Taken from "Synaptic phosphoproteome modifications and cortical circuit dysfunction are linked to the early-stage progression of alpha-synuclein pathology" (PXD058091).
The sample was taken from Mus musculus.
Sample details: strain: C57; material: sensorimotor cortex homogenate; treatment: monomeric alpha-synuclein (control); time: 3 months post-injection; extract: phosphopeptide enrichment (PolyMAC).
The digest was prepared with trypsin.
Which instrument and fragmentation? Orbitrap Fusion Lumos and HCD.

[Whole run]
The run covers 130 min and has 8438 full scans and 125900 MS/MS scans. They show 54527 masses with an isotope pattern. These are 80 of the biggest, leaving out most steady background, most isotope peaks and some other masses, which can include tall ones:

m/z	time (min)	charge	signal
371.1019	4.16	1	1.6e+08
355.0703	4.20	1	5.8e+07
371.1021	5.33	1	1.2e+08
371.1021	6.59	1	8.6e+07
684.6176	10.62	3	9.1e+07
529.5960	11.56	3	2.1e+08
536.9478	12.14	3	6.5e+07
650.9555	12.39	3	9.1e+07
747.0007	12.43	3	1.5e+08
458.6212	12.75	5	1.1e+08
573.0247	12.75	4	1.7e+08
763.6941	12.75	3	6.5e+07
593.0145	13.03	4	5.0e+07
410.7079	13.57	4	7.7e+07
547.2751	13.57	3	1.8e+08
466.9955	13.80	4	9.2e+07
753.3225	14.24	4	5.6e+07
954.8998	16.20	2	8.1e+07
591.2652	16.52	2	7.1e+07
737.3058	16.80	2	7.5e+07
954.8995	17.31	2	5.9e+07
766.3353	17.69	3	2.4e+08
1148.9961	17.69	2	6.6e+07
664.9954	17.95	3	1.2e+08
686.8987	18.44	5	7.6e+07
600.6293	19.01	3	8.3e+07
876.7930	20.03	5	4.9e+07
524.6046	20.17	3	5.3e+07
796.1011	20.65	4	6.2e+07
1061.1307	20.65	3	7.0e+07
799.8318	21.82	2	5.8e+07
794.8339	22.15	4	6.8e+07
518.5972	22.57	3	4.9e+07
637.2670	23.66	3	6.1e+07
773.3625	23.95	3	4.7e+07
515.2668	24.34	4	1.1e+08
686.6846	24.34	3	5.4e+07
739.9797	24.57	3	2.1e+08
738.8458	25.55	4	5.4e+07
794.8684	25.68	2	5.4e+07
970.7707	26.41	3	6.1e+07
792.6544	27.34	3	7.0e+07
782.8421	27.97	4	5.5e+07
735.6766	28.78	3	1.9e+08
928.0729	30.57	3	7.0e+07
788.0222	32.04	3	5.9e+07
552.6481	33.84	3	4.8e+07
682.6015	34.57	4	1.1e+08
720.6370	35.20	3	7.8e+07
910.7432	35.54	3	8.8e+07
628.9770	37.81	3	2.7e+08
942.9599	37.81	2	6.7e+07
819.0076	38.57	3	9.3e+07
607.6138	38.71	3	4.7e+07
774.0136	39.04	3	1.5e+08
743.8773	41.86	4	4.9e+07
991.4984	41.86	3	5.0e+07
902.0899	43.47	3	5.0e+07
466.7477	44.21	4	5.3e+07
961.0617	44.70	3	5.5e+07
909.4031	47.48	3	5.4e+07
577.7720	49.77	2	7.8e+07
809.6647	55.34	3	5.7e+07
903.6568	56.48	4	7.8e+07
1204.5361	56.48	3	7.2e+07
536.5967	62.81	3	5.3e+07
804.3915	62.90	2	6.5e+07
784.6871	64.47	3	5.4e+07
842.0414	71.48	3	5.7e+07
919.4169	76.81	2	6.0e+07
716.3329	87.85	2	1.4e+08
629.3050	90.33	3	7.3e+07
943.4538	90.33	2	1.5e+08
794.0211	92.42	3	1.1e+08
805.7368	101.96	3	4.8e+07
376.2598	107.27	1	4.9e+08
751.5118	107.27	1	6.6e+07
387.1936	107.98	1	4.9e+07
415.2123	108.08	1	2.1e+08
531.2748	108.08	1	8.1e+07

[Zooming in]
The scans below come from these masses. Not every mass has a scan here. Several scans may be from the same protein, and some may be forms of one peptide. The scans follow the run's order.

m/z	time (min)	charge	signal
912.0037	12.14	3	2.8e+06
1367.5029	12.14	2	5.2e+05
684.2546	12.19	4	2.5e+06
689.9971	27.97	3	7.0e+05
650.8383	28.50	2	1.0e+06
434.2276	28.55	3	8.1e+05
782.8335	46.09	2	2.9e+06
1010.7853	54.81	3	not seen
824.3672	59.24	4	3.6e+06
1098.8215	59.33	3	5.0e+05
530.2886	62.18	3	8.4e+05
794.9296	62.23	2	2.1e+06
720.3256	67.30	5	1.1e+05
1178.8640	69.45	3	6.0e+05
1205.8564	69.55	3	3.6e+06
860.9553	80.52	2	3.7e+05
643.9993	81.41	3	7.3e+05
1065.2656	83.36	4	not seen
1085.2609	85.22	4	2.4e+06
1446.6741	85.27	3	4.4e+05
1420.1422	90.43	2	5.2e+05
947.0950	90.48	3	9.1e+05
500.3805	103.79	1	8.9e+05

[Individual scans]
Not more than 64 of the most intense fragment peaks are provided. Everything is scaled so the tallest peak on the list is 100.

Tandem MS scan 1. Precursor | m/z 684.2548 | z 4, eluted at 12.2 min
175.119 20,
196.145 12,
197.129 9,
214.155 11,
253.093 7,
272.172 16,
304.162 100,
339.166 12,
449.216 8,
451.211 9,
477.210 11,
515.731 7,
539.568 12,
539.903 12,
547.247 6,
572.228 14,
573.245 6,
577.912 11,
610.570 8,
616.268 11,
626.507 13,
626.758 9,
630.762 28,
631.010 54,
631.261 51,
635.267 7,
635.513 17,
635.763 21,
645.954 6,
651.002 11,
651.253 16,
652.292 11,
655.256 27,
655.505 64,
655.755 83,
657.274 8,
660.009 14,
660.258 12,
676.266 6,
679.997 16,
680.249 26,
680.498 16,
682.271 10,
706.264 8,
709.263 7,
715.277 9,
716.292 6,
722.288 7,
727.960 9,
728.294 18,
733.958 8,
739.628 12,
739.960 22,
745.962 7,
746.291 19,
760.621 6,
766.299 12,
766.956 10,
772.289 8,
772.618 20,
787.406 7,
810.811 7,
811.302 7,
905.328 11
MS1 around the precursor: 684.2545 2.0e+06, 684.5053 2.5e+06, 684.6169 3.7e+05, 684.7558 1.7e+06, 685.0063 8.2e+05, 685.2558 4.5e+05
Assignments:
175.119,y1
304.162,y2
547.247,y4
572.228,y13³⁺
610.570,y14³⁺
616.268,y5-H3PO4
451.211,y7-H3PO4²⁺
515.731,y8-H3PO4²⁺
573.245,y9-H3PO4²⁺
339.166,b3-H2O
477.210,b4-NH3
214.155,a2
679.997,parent-NH3⁴⁺
680.249,parent-NH3⁴⁺ isotope
680.498,parent-NH3⁴⁺ 2nd isotope
Call: QLDHES(ph)DDADREDEERS(ph)QDER - 0.99
Source protein: DmX-like protein 2 (Dmxl2, Q8BPN8)

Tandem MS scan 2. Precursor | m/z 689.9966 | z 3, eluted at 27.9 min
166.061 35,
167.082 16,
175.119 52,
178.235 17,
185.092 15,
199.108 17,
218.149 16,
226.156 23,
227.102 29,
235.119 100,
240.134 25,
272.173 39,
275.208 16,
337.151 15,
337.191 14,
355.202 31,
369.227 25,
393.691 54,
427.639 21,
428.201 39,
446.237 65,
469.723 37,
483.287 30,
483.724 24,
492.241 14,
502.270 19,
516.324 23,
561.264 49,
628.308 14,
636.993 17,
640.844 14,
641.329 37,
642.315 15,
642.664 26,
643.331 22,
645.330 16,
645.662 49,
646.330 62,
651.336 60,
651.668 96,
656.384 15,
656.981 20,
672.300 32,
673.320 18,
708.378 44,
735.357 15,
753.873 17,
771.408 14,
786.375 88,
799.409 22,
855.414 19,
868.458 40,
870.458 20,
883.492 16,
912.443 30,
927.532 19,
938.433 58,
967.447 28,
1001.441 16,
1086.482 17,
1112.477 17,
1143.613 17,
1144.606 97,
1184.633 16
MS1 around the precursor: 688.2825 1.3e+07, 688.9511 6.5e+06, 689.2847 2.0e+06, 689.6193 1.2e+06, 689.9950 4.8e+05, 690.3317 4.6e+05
Assignments:
175.119,y1
272.173,y2
446.237,y4
561.264,y5
786.375,y7
393.691,y7²⁺
226.156,b2
355.202,b3
483.287,b4
927.532,b8
672.300,y6-NH3
428.201,y8-H3PO4²⁺
337.191,b3-H2O
1184.633,b11-H3PO4
938.433,b17-H2O²⁺
Call: KPEKPLFSSTS(ph)PQDSSPR - 0.60 / KPEKPLFSS(ph)TSPQDSSPR - 0.30 / KPEKPLFSST(ph)SPQDSSPR - 0.10
Source protein: Nuclear factor 1 B-type (Nfib, P97863)

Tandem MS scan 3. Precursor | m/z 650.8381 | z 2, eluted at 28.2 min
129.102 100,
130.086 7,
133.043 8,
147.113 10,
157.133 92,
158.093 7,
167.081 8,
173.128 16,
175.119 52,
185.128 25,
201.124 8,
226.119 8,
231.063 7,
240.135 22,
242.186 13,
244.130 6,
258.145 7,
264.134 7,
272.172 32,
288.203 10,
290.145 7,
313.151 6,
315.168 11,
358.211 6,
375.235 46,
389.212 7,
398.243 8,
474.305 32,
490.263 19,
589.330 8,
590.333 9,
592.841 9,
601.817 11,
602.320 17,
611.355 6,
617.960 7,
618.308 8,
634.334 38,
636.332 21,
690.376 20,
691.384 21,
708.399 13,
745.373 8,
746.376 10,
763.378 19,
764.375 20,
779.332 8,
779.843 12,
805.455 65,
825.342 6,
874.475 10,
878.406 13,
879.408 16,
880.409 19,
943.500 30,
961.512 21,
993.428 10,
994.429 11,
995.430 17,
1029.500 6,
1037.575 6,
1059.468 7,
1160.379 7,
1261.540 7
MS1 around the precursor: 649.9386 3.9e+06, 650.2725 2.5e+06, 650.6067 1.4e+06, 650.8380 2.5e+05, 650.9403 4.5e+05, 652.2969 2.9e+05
Assignments:
175.119,y1
272.172,y2
611.355,y5
708.399,y6
805.455,y7
242.186,b2
1029.500,b9
158.093,y1-NH3
691.384,y6-NH3
874.475,y8-H3PO4
961.512,y9-H3PO4
398.243,b4-H3PO4
Call: LKSS(ph)PPPLEPR - 0.85 / LKS(ph)SPPPLEPR - 0.15
Source protein: Glutamate receptor interacting protein 2 (Grip2, G3XA20)

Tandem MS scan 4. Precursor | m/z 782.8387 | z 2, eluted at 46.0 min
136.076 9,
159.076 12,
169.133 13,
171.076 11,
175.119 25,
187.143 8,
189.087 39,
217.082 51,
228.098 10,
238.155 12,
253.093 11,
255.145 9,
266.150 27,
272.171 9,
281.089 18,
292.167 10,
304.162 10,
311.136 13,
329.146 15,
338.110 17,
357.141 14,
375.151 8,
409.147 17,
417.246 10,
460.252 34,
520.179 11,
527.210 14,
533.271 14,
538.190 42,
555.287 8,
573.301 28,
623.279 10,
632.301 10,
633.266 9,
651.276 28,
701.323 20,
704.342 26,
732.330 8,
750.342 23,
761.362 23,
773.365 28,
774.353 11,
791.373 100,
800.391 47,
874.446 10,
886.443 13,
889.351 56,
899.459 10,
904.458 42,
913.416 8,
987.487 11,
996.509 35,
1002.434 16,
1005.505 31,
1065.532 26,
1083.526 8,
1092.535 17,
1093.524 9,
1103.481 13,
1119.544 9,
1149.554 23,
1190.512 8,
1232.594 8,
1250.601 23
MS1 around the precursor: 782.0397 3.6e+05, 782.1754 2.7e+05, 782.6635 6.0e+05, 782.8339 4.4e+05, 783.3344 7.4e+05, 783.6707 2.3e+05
Assignments:
175.119,y1
304.162,y2
417.246,y3
889.351,y7
1002.434,y8
1103.481,y9
1190.512,y10
217.082,b2
375.151,b4
573.301,y5-H3PO4
704.342,y6-H3PO4
791.373,y7-H3PO4
904.458,y8-H3PO4
1005.505,y9-H3PO4
1092.535,y10-H3PO4
1149.554,y11-H3PO4
1250.601,y12-H3PO4
357.141,b4-H2O
189.087,a2
159.076,internal TG
Call: SETGSTISMS(ph)SLER - 0.45 / SETGSTISMSS(ph)LER - 0.45
Source protein: Adhesion G protein-coupled receptor B3 (Adgrb3, Q80ZF8)

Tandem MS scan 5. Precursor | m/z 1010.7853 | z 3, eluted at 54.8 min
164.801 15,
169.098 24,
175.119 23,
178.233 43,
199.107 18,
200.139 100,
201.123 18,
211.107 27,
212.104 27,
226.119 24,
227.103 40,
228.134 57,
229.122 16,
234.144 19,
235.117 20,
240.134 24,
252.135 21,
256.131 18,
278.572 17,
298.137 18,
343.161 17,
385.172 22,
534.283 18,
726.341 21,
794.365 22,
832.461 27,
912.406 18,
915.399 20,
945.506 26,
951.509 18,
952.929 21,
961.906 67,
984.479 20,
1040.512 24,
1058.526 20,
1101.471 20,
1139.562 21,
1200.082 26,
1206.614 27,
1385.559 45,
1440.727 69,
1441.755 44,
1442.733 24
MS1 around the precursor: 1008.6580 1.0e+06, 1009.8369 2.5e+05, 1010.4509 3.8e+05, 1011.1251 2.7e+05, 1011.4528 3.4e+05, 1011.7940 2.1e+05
Assignments:
234.144,y2
534.283,y5
832.461,y8
1206.614,y12
1440.727,y14
228.134,b2
343.161,b3
211.107,b2-NH3
200.139,a2
Call: NLDSS(ph)PETSSSMSSVPHSSSIANLQTASK isolated at M+1 - 0.45 / NLDSSPETSSSMSS(ph)VPHSSSIANLQTASK isolated at M+1 - 0.10 / NLDSSPETSSSMS(ph)SVPHSSSIANLQTASK isolated at M+1 - 0.10 / NLDS(ph)SPETSSSMSSVPHSSSIANLQTASK isolated at M+1 - 0.05 / something unlisted - 0.30
Source protein: DmX-like protein 2 (Dmxl2, Q8BPN8), if the peptide is right

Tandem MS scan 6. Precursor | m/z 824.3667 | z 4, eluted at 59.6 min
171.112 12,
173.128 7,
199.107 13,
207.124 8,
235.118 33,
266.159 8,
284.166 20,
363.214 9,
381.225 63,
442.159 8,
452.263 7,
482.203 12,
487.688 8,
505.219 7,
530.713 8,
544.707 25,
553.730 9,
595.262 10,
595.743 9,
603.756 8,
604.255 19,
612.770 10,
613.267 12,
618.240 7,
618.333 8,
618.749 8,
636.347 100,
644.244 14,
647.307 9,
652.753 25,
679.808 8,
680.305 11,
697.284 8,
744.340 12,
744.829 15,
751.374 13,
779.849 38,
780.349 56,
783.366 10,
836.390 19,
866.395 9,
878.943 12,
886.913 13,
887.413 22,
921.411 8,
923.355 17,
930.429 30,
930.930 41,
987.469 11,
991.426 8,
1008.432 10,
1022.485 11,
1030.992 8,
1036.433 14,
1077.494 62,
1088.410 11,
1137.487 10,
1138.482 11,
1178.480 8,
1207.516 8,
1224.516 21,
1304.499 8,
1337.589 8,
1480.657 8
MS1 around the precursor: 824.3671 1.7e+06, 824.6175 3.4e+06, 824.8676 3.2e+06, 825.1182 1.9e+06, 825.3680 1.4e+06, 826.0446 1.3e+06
Assignments:
381.225,y3
452.263,y4
636.347,y6
751.374,y7
866.395,y8
1077.494,y10
679.808,y13²⁺
779.849,y15²⁺
836.390,y16²⁺
886.913,y17²⁺
930.429,y18²⁺
199.107,b2
487.688,b8²⁺
1088.410,b9
544.707,b9²⁺
618.240,b10²⁺
266.159,y2-H2O
363.214,y3-H2O
618.333,y6-H2O
647.307,b6-H3PO4
1137.487,b10-H3PO4
1224.516,b11-H3PO4
1304.499,b11-H2O
612.770,b11-H3PO4²⁺
652.753,b11-H2O²⁺
171.112,a2
207.124,internal HP-CO
235.118,internal HP
442.159,internal PNDD
644.244,internal PS(ph)ELH
613.267,b11-H3PO4²⁺ isotope
680.305,y13²⁺ isotope
780.349,y15²⁺ isotope
887.413,y17²⁺ isotope
930.930,y18²⁺ isotope
1138.482,b10-H3PO4 isotope
Call: TPS(ph)ELHNDNFSLSTIAEGSHPNDDPSAPHK - 0.85 / T(ph)PSELHNDNFSLSTIAEGSHPNDDPSAPHK - 0.15
Source protein: Isoform 2 of Chondroitin sulfate proteoglycan 5 (Cspg5, Q71M36-2)

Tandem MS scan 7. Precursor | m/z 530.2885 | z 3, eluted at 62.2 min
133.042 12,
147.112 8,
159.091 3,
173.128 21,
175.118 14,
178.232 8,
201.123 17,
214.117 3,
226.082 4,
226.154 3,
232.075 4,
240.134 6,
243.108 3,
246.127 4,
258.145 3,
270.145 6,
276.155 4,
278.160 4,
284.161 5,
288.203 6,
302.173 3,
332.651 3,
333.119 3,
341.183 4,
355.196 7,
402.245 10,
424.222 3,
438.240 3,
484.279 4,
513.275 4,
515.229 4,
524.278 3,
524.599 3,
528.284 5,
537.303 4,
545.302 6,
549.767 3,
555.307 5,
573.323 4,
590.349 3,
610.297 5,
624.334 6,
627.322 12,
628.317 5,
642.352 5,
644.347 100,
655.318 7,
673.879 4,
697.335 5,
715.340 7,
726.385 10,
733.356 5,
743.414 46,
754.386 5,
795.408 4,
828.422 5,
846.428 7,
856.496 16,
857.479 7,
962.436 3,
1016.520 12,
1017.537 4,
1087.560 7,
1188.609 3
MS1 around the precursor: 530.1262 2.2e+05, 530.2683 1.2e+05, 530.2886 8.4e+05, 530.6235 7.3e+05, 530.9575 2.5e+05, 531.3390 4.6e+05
Assignments:
175.118,y1
288.203,y2
402.245,y3
644.347,y5
743.414,y6
856.496,y7
1016.520,y8
1087.560,y9
1188.609,y10
201.123,b2
573.323,b6
733.356,b7
846.428,b8
513.275,y4-NH3
627.322,y5-NH3
726.385,y6-NH3
642.352,y11-H2O²⁺
270.145,b3-H2O
484.279,b5-H2O
555.307,b6-H2O
715.340,b7-H2O
828.422,b8-H2O
173.128,a2
524.278,parent-H2O³⁺
214.117,internal VN
232.075,internal AC(cam)
243.108,internal NQ
333.119,internal TAC(cam)
133.042,C(cam) immonium
Call: VTSLTAC(cam)LVNQNLR - 0.99
Source protein: Thy-1 membrane glycoprotein (Thy1, P01831)

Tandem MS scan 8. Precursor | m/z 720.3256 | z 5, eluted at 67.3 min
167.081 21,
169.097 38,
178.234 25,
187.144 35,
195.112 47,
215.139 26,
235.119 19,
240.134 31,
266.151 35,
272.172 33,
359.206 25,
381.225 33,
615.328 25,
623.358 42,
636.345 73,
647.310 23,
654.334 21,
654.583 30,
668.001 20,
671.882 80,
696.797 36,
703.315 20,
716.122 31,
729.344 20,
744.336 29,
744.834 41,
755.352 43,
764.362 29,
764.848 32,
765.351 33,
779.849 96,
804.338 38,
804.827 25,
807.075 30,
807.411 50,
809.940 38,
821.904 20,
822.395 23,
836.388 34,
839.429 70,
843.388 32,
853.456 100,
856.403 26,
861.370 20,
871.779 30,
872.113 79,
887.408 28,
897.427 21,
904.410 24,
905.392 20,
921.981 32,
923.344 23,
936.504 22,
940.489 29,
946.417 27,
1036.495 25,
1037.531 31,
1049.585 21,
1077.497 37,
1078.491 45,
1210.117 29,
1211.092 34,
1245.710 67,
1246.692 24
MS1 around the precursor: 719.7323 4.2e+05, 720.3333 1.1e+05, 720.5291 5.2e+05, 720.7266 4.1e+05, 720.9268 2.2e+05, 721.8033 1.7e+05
Against scan 6, the neutral mass is about 303.15 Da heavier. Shared peaks include that scan's y3, y6, y10, y15²⁺ and y16²⁺.
Assignments:
381.225,y3
636.345,y6
1077.497,y10
744.336,y14²⁺
779.849,y15²⁺
836.388,y16²⁺
647.310,b11-H3PO4²⁺
764.362,b13-H3PO4²⁺
804.338,b13-H2O²⁺
804.827,b13-NH3²⁺
861.370,b14-NH3²⁺
744.834,y14²⁺ isotope
1078.491,y10 isotope
Call: FRT(ph)PSELHNDNFSLSTIAEGSHPNDDPSAPHK - 0.60 / FRTPS(ph)ELHNDNFSLSTIAEGSHPNDDPSAPHK - 0.30
Source protein: Isoform 2 of Chondroitin sulfate proteoglycan 5 (Cspg5, Q71M36-2)

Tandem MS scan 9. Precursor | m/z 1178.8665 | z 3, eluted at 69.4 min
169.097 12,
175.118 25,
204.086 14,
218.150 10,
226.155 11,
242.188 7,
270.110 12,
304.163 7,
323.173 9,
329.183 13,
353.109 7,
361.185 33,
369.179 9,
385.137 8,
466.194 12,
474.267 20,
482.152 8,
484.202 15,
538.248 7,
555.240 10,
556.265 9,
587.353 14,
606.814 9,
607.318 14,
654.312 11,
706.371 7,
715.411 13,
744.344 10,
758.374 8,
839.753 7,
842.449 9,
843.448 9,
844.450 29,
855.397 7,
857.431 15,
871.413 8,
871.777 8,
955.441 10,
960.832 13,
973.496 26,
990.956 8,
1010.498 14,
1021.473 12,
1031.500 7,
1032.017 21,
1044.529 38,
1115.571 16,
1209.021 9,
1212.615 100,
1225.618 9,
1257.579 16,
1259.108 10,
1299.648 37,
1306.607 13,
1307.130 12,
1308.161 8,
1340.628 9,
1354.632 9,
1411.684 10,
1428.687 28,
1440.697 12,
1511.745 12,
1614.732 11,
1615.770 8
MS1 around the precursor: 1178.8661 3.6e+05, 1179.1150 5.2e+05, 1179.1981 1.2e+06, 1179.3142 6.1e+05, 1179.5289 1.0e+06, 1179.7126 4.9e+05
Assignments:
175.118,y1
304.163,y2
361.185,y3
474.267,y4
587.353,y5
715.411,y6
844.450,y7
973.496,y8
1044.529,y9
1115.571,y10
1212.615,y11
606.814,y11²⁺
1299.648,y12
1428.687,y13
1614.732,y15
369.179,b4
484.202,b5
654.312,b7
1010.498,b10
1340.628,b13
1411.684,y13-NH3
466.194,b5-H2O
169.097,internal PA
242.188,internal LK
270.110,internal DGP
385.137,internal DGPD
Call: VDGPDVALKDSDQVAQS(ph)DGEESPAAEEQLLGER - 0.90 / VDGPDVALKDS(ph)DQVAQSDGEESPAAEEQLLGER - 0.05
Source protein: Protein transport protein Sec31A (Sec31a, Q3UPL0)

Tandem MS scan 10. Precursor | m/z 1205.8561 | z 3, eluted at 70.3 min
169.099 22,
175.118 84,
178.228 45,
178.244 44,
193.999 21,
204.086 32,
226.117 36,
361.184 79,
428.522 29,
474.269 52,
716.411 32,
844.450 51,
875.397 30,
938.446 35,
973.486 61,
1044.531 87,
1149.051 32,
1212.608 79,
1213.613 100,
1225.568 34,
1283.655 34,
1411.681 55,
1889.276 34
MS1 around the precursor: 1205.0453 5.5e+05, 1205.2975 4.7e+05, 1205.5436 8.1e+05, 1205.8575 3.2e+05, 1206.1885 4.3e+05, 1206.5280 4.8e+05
Assignments:
175.118,y1
361.184,y3
474.269,y4
844.450,y7
973.486,y8
1044.531,y9
1212.608,y11
169.099,internal PA
1213.613,y11 isotope
Call: VDGPDVALKDS(ph)DQVAQSDGEES(ph)PAAEEQLLGER isolated at M+1 - 0.30 / VDGPDVALKDSDQVAQS(ph)DGEES(ph)PAAEEQLLGER isolated at M+1 - 0.25 / VDGPDVALKDS(ph)DQVAQS(ph)DGEESPAAEEQLLGER isolated at M+1 - 0.05 / something unlisted - 0.40
Source protein: Protein transport protein Sec31A (Sec31a, Q3UPL0), if the peptide is right

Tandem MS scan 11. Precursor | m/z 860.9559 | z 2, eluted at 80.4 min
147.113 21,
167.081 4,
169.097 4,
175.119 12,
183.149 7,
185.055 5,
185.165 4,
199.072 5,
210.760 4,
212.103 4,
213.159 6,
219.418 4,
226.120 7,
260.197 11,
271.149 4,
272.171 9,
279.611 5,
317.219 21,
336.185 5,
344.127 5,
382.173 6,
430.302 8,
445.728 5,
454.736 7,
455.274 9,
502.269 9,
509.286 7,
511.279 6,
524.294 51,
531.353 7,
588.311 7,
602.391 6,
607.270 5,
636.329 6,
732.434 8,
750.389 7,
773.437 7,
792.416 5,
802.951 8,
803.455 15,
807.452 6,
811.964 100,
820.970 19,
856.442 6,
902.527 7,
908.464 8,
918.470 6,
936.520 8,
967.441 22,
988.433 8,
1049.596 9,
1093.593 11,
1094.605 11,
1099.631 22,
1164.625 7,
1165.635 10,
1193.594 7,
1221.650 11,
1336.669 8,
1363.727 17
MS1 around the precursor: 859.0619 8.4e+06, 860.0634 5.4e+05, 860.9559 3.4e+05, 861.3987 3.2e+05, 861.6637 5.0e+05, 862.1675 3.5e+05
Assignments:
147.113,y1
260.197,y2
317.219,y3
430.302,y4
531.353,y5
602.391,y6
1099.631,y11
271.149,b2
455.274,b4
524.294,b5-H3PO4
750.389,b7-H3PO4
908.464,b9-H3PO4
988.433,b9-H2O
454.736,b9-H3PO4²⁺
511.279,b10-H3PO4²⁺
1363.727,b14-H3PO4
811.964,parent-H3PO4²⁺
Call: RNLAS(ph)PEGTLATLGLK - 0.99
Source protein: DmX-like protein 2 (Dmxl2, Q8BPN8)

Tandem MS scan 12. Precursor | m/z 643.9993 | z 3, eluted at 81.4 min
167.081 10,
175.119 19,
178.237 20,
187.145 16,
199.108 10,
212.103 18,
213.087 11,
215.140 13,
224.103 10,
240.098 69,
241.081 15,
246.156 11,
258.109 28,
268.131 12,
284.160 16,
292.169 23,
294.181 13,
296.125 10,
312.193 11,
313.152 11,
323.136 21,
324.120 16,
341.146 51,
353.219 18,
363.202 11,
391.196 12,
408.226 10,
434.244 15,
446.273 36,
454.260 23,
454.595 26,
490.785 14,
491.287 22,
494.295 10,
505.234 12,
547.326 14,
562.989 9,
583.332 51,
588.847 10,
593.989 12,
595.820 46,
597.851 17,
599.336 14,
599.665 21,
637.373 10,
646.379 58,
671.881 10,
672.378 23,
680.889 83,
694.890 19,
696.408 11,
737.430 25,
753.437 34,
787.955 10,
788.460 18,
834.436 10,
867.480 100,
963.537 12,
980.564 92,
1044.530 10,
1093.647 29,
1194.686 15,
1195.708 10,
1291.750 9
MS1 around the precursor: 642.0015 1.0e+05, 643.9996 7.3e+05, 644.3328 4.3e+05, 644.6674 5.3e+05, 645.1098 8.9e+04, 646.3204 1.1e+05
Assignments:
175.119,y1
246.156,y2
446.273,y4
583.332,y5
292.169,y5²⁺
696.408,y6
753.437,y7
867.480,y8
434.244,y8²⁺
980.564,y9
490.785,y9²⁺
1093.647,y10
547.326,y10²⁺
1194.686,y11
597.851,y11²⁺
1291.750,y12
646.379,y12²⁺
258.109,b2
963.537,y9-NH3
588.847,y11-H2O²⁺
637.373,y12-H2O²⁺
680.889,y13-H3PO4²⁺
737.430,y14-H3PO4²⁺
787.955,y15-H3PO4²⁺
240.098,b2-H2O
241.081,b2-NH3
341.146,b3-H2O
187.145,internal TL-CO
199.108,internal PT
215.140,internal TL
294.181,internal PTI-H2O
312.193,internal PTI
788.460,y15-H3PO4²⁺ isotope
Call: EQTLS(ph)PTIINGLHSIAR - 0.99
Source protein: Protein transport protein Sec31A (Sec31a, Q3UPL0)

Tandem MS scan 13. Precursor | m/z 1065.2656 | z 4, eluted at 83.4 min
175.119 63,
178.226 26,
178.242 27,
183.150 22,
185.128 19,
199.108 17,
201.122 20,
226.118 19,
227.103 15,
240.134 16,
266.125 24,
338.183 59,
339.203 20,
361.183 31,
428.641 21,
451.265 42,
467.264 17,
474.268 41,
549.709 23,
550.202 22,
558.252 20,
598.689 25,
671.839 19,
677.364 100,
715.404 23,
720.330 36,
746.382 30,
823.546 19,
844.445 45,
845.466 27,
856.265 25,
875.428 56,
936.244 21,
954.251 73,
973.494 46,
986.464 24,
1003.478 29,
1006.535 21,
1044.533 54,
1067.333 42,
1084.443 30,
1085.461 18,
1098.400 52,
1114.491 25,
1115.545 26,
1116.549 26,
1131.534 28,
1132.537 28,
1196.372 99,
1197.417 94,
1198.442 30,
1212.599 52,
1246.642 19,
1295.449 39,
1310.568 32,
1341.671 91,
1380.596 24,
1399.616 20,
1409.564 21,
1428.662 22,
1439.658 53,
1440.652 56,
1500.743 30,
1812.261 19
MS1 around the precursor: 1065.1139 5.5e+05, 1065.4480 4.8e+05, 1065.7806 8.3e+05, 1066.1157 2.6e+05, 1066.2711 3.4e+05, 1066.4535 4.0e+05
Assignments:
175.119,y1
361.183,y3
474.268,y4
715.404,y6
844.445,y7
973.494,y8
1044.533,y9
1212.599,y11
185.128,b2
823.546,b8
Call: IALALNKVDGPDVALKDSDQVAQSDGEES(ph)PAAEEQLLGER - 0.45 / IALALNKVDGPDVALKDS(ph)DQVAQSDGEESPAAEEQLLGER - 0.25 / IALALNKVDGPDVALKDSDQVAQS(ph)DGEESPAAEEQLLGER - 0.15
Source protein: Protein transport protein Sec31A (Sec31a, Q3UPL0)

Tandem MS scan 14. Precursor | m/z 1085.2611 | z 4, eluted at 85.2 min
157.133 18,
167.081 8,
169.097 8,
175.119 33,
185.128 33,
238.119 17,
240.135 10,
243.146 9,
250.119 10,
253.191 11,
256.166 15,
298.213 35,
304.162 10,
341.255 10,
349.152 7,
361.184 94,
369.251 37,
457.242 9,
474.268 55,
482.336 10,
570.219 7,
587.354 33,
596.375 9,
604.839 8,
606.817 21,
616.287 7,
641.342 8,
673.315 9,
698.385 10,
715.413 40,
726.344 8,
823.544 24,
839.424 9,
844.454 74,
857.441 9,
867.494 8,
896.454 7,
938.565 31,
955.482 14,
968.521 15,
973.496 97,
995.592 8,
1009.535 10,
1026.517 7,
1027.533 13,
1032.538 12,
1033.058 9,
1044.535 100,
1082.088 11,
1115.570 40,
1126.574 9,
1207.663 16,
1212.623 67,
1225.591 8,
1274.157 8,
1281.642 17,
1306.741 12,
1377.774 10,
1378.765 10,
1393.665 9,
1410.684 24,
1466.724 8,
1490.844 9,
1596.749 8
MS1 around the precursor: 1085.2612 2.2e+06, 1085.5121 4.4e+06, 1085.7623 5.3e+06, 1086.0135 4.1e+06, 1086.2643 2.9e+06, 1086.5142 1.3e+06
Against scan 9, this peptide measures about 803.44 Da heavier. Shared peaks include scan 9's y5, y6, y7, y8, y9, y10, y11 and y11²⁺.
Assignments:
175.119,y1
304.162,y2
361.184,y3
474.268,y4
587.354,y5
715.413,y6
844.454,y7
973.496,y8
1044.535,y9
1115.570,y10
1212.623,y11
606.817,y11²⁺
185.128,b2
298.213,b3
369.251,b4
482.336,b5
596.375,b6
823.544,b8
938.565,b9
995.592,b10
1207.663,b12
1306.741,b13
1377.774,b14
1490.844,b15
867.494,b17²⁺
968.521,b19²⁺
1082.088,b21²⁺
457.242,y4-NH3
698.385,y6-NH3
955.482,y8-H2O
1026.517,y9-H2O
1281.642,y12-H3PO4
1410.684,y13-H3PO4
1596.749,y15-H3PO4
157.133,a2
341.255,a4
169.097,internal PA
240.135,internal PAA
243.146,internal NK
256.166,internal ALA
1378.765,b14 isotope
Call: IALALNKVDGPDVALKDSDQVAQS(ph)DGEES(ph)PAAEEQLLGER - 0.98
Source protein: Protein transport protein Sec31A (Sec31a, Q3UPL0)

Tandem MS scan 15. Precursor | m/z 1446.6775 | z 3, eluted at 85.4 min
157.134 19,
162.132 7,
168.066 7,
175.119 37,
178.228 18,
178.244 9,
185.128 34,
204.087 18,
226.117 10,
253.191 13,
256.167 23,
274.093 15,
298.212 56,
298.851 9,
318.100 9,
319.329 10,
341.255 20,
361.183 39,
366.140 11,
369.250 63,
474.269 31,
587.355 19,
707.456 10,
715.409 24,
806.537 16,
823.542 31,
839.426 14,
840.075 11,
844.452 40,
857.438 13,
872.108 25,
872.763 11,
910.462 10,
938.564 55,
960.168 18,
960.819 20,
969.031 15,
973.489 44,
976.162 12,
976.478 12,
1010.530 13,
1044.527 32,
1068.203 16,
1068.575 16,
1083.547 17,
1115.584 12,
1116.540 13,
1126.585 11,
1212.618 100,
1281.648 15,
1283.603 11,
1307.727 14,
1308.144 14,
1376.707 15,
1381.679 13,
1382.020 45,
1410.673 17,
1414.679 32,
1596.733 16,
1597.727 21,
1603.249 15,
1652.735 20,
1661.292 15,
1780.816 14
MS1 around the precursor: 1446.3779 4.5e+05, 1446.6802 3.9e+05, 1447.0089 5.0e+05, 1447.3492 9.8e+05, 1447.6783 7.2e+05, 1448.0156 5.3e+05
Assignments:
175.119,y1
361.183,y3
474.269,y4
587.355,y5
715.409,y6
844.452,y7
973.489,y8
1044.527,y9
1115.584,y10
1212.618,y11
185.128,b2
298.212,b3
369.250,b4
823.542,b8
938.564,b9
1281.648,y12-H3PO4
1410.673,y13-H3PO4
1596.733,y15-H3PO4
707.456,b7-NH3
157.134,a2
341.255,a4
256.167,internal ALA
1597.727,y15-H3PO4 isotope
Call: IALALNKVDGPDVALKDSDQVAQS(ph)DGEES(ph)PAAEEQLLGER - 0.50 / IALALNKVDGPDVALKDS(ph)DQVAQSDGEES(ph)PAAEEQLLGER - 0.40
Source protein: Protein transport protein Sec31A (Sec31a, Q3UPL0)

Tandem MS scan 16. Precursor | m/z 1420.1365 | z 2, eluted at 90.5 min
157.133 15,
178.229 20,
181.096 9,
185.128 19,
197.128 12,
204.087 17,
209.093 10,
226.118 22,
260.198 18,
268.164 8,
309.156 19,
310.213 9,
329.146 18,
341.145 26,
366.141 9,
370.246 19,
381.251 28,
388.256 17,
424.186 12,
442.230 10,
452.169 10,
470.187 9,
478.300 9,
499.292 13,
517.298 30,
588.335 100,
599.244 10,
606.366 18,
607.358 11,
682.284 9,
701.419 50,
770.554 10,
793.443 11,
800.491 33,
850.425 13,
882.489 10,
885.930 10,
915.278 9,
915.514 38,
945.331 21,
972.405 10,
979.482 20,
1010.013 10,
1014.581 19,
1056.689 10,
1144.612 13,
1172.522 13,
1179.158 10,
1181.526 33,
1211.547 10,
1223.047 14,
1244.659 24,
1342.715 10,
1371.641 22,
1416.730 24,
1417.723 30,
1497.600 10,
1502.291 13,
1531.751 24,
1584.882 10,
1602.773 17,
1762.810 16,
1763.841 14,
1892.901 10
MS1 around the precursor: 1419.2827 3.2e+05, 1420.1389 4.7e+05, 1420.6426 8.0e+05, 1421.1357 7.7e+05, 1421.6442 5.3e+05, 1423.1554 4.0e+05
Assignments:
260.198,y2
388.256,y3
517.298,y4
588.335,y5
701.419,y6
800.491,y7
915.514,y8
1014.581,y9
1244.659,y11
1416.730,y13
1531.751,y14
1602.773,y15
1762.810,y16
185.128,b2
370.246,y3-H2O
499.292,y4-H2O
1172.522,y21-NH3²⁺
381.251,b4-H3PO4
478.300,b5-H3PO4
606.366,b6-H3PO4
850.425,b8-H3PO4
979.482,b9-H3PO4
1497.600,b14-H3PO4
157.133,a2
226.118,internal PQ
329.146,internal AEQ
341.145,internal PQD
442.230,internal IAEQ
470.187,internal PQDE
1417.723,y13 isotope
Call: ALLT(ph)PQDEEC(cam)ADGDTEVDVIAEQLK - 0.98
Source protein: DmX-like protein 2 (Dmxl2, Q8BPN8)

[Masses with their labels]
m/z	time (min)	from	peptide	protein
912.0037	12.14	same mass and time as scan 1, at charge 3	QLDHES(ph)DDADREDEERS(ph)QDER	Dmxl2
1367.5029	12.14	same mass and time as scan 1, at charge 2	QLDHES(ph)DDADREDEERS(ph)QDER	Dmxl2
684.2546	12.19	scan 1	QLDHES(ph)DDADREDEERS(ph)QDER	Dmxl2
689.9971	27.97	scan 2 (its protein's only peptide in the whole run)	KPEKPLFSSTS(ph)PQDSSPR (site uncertain)	Nfib (rests on one peptide)
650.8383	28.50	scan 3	LKSS(ph)PPPLEPR (site uncertain)	Grip2
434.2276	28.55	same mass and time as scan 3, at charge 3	LKSS(ph)PPPLEPR (site uncertain)	Grip2
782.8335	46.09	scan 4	SETGSTISMS(ph)SLER (site uncertain)	Adgrb3
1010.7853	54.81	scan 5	NLDSS(ph)PETSSSMSSVPHSSSIANLQTASK isolated at M+1 (only a guess)	Dmxl2, if the peptide is right
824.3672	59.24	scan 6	TPS(ph)ELHNDNFSLSTIAEGSHPNDDPSAPHK (site uncertain)	Cspg5
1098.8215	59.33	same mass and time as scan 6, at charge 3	TPS(ph)ELHNDNFSLSTIAEGSHPNDDPSAPHK (site uncertain)	Cspg5
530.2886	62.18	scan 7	VTSLTAC(cam)LVNQNLR	Thy1
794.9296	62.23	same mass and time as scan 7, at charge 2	VTSLTAC(cam)LVNQNLR	Thy1
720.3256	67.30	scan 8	FRT(ph)PSELHNDNFSLSTIAEGSHPNDDPSAPHK (site uncertain)	Cspg5
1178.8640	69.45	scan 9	VDGPDVALKDSDQVAQS(ph)DGEESPAAEEQLLGER (site uncertain)	Sec31a
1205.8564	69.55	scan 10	VDGPDVALKDS(ph)DQVAQSDGEES(ph)PAAEEQLLGER isolated at M+1 (only a guess)	Sec31a, if the peptide is right
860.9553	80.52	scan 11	RNLAS(ph)PEGTLATLGLK	Dmxl2
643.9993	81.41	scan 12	EQTLS(ph)PTIINGLHSIAR	Sec31a
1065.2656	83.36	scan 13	IALALNKVDGPDVALKDSDQVAQSDGEES(ph)PAAEEQLLGER (site uncertain)	Sec31a
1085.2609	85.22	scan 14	IALALNKVDGPDVALKDSDQVAQS(ph)DGEES(ph)PAAEEQLLGER	Sec31a
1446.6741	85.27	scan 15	IALALNKVDGPDVALKDSDQVAQS(ph)DGEES(ph)PAAEEQLLGER (site uncertain)	Sec31a
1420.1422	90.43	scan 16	ALLT(ph)PQDEEC(cam)ADGDTEVDVIAEQLK	Dmxl2
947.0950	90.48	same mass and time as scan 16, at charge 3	ALLT(ph)PQDEEC(cam)ADGDTEVDVIAEQLK	Dmxl2
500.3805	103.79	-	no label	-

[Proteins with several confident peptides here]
- Scans 1, 11 and 16: 3 peptides of DmX-like protein 2 (Dmxl2, Q8BPN8). These scans cover residues 418-438, 1852-1867 and 2014-2038 of its 3032 residues. Scan 5 may belong here too.
- Scans 6 and 8: 2 peptides of Isoform 2 of Chondroitin sulfate proteoglycan 5 (Cspg5, Q71M36-2). These scans cover residues 463-494 of its 539 residues.
- Scans 9, 12, 13, 14 and 15: 3 peptides of Protein transport protein Sec31A (Sec31a, Q3UPL0). These scans cover residues 503-542 and 1169-1185 of its 1230 residues. Scan 10 may belong here too.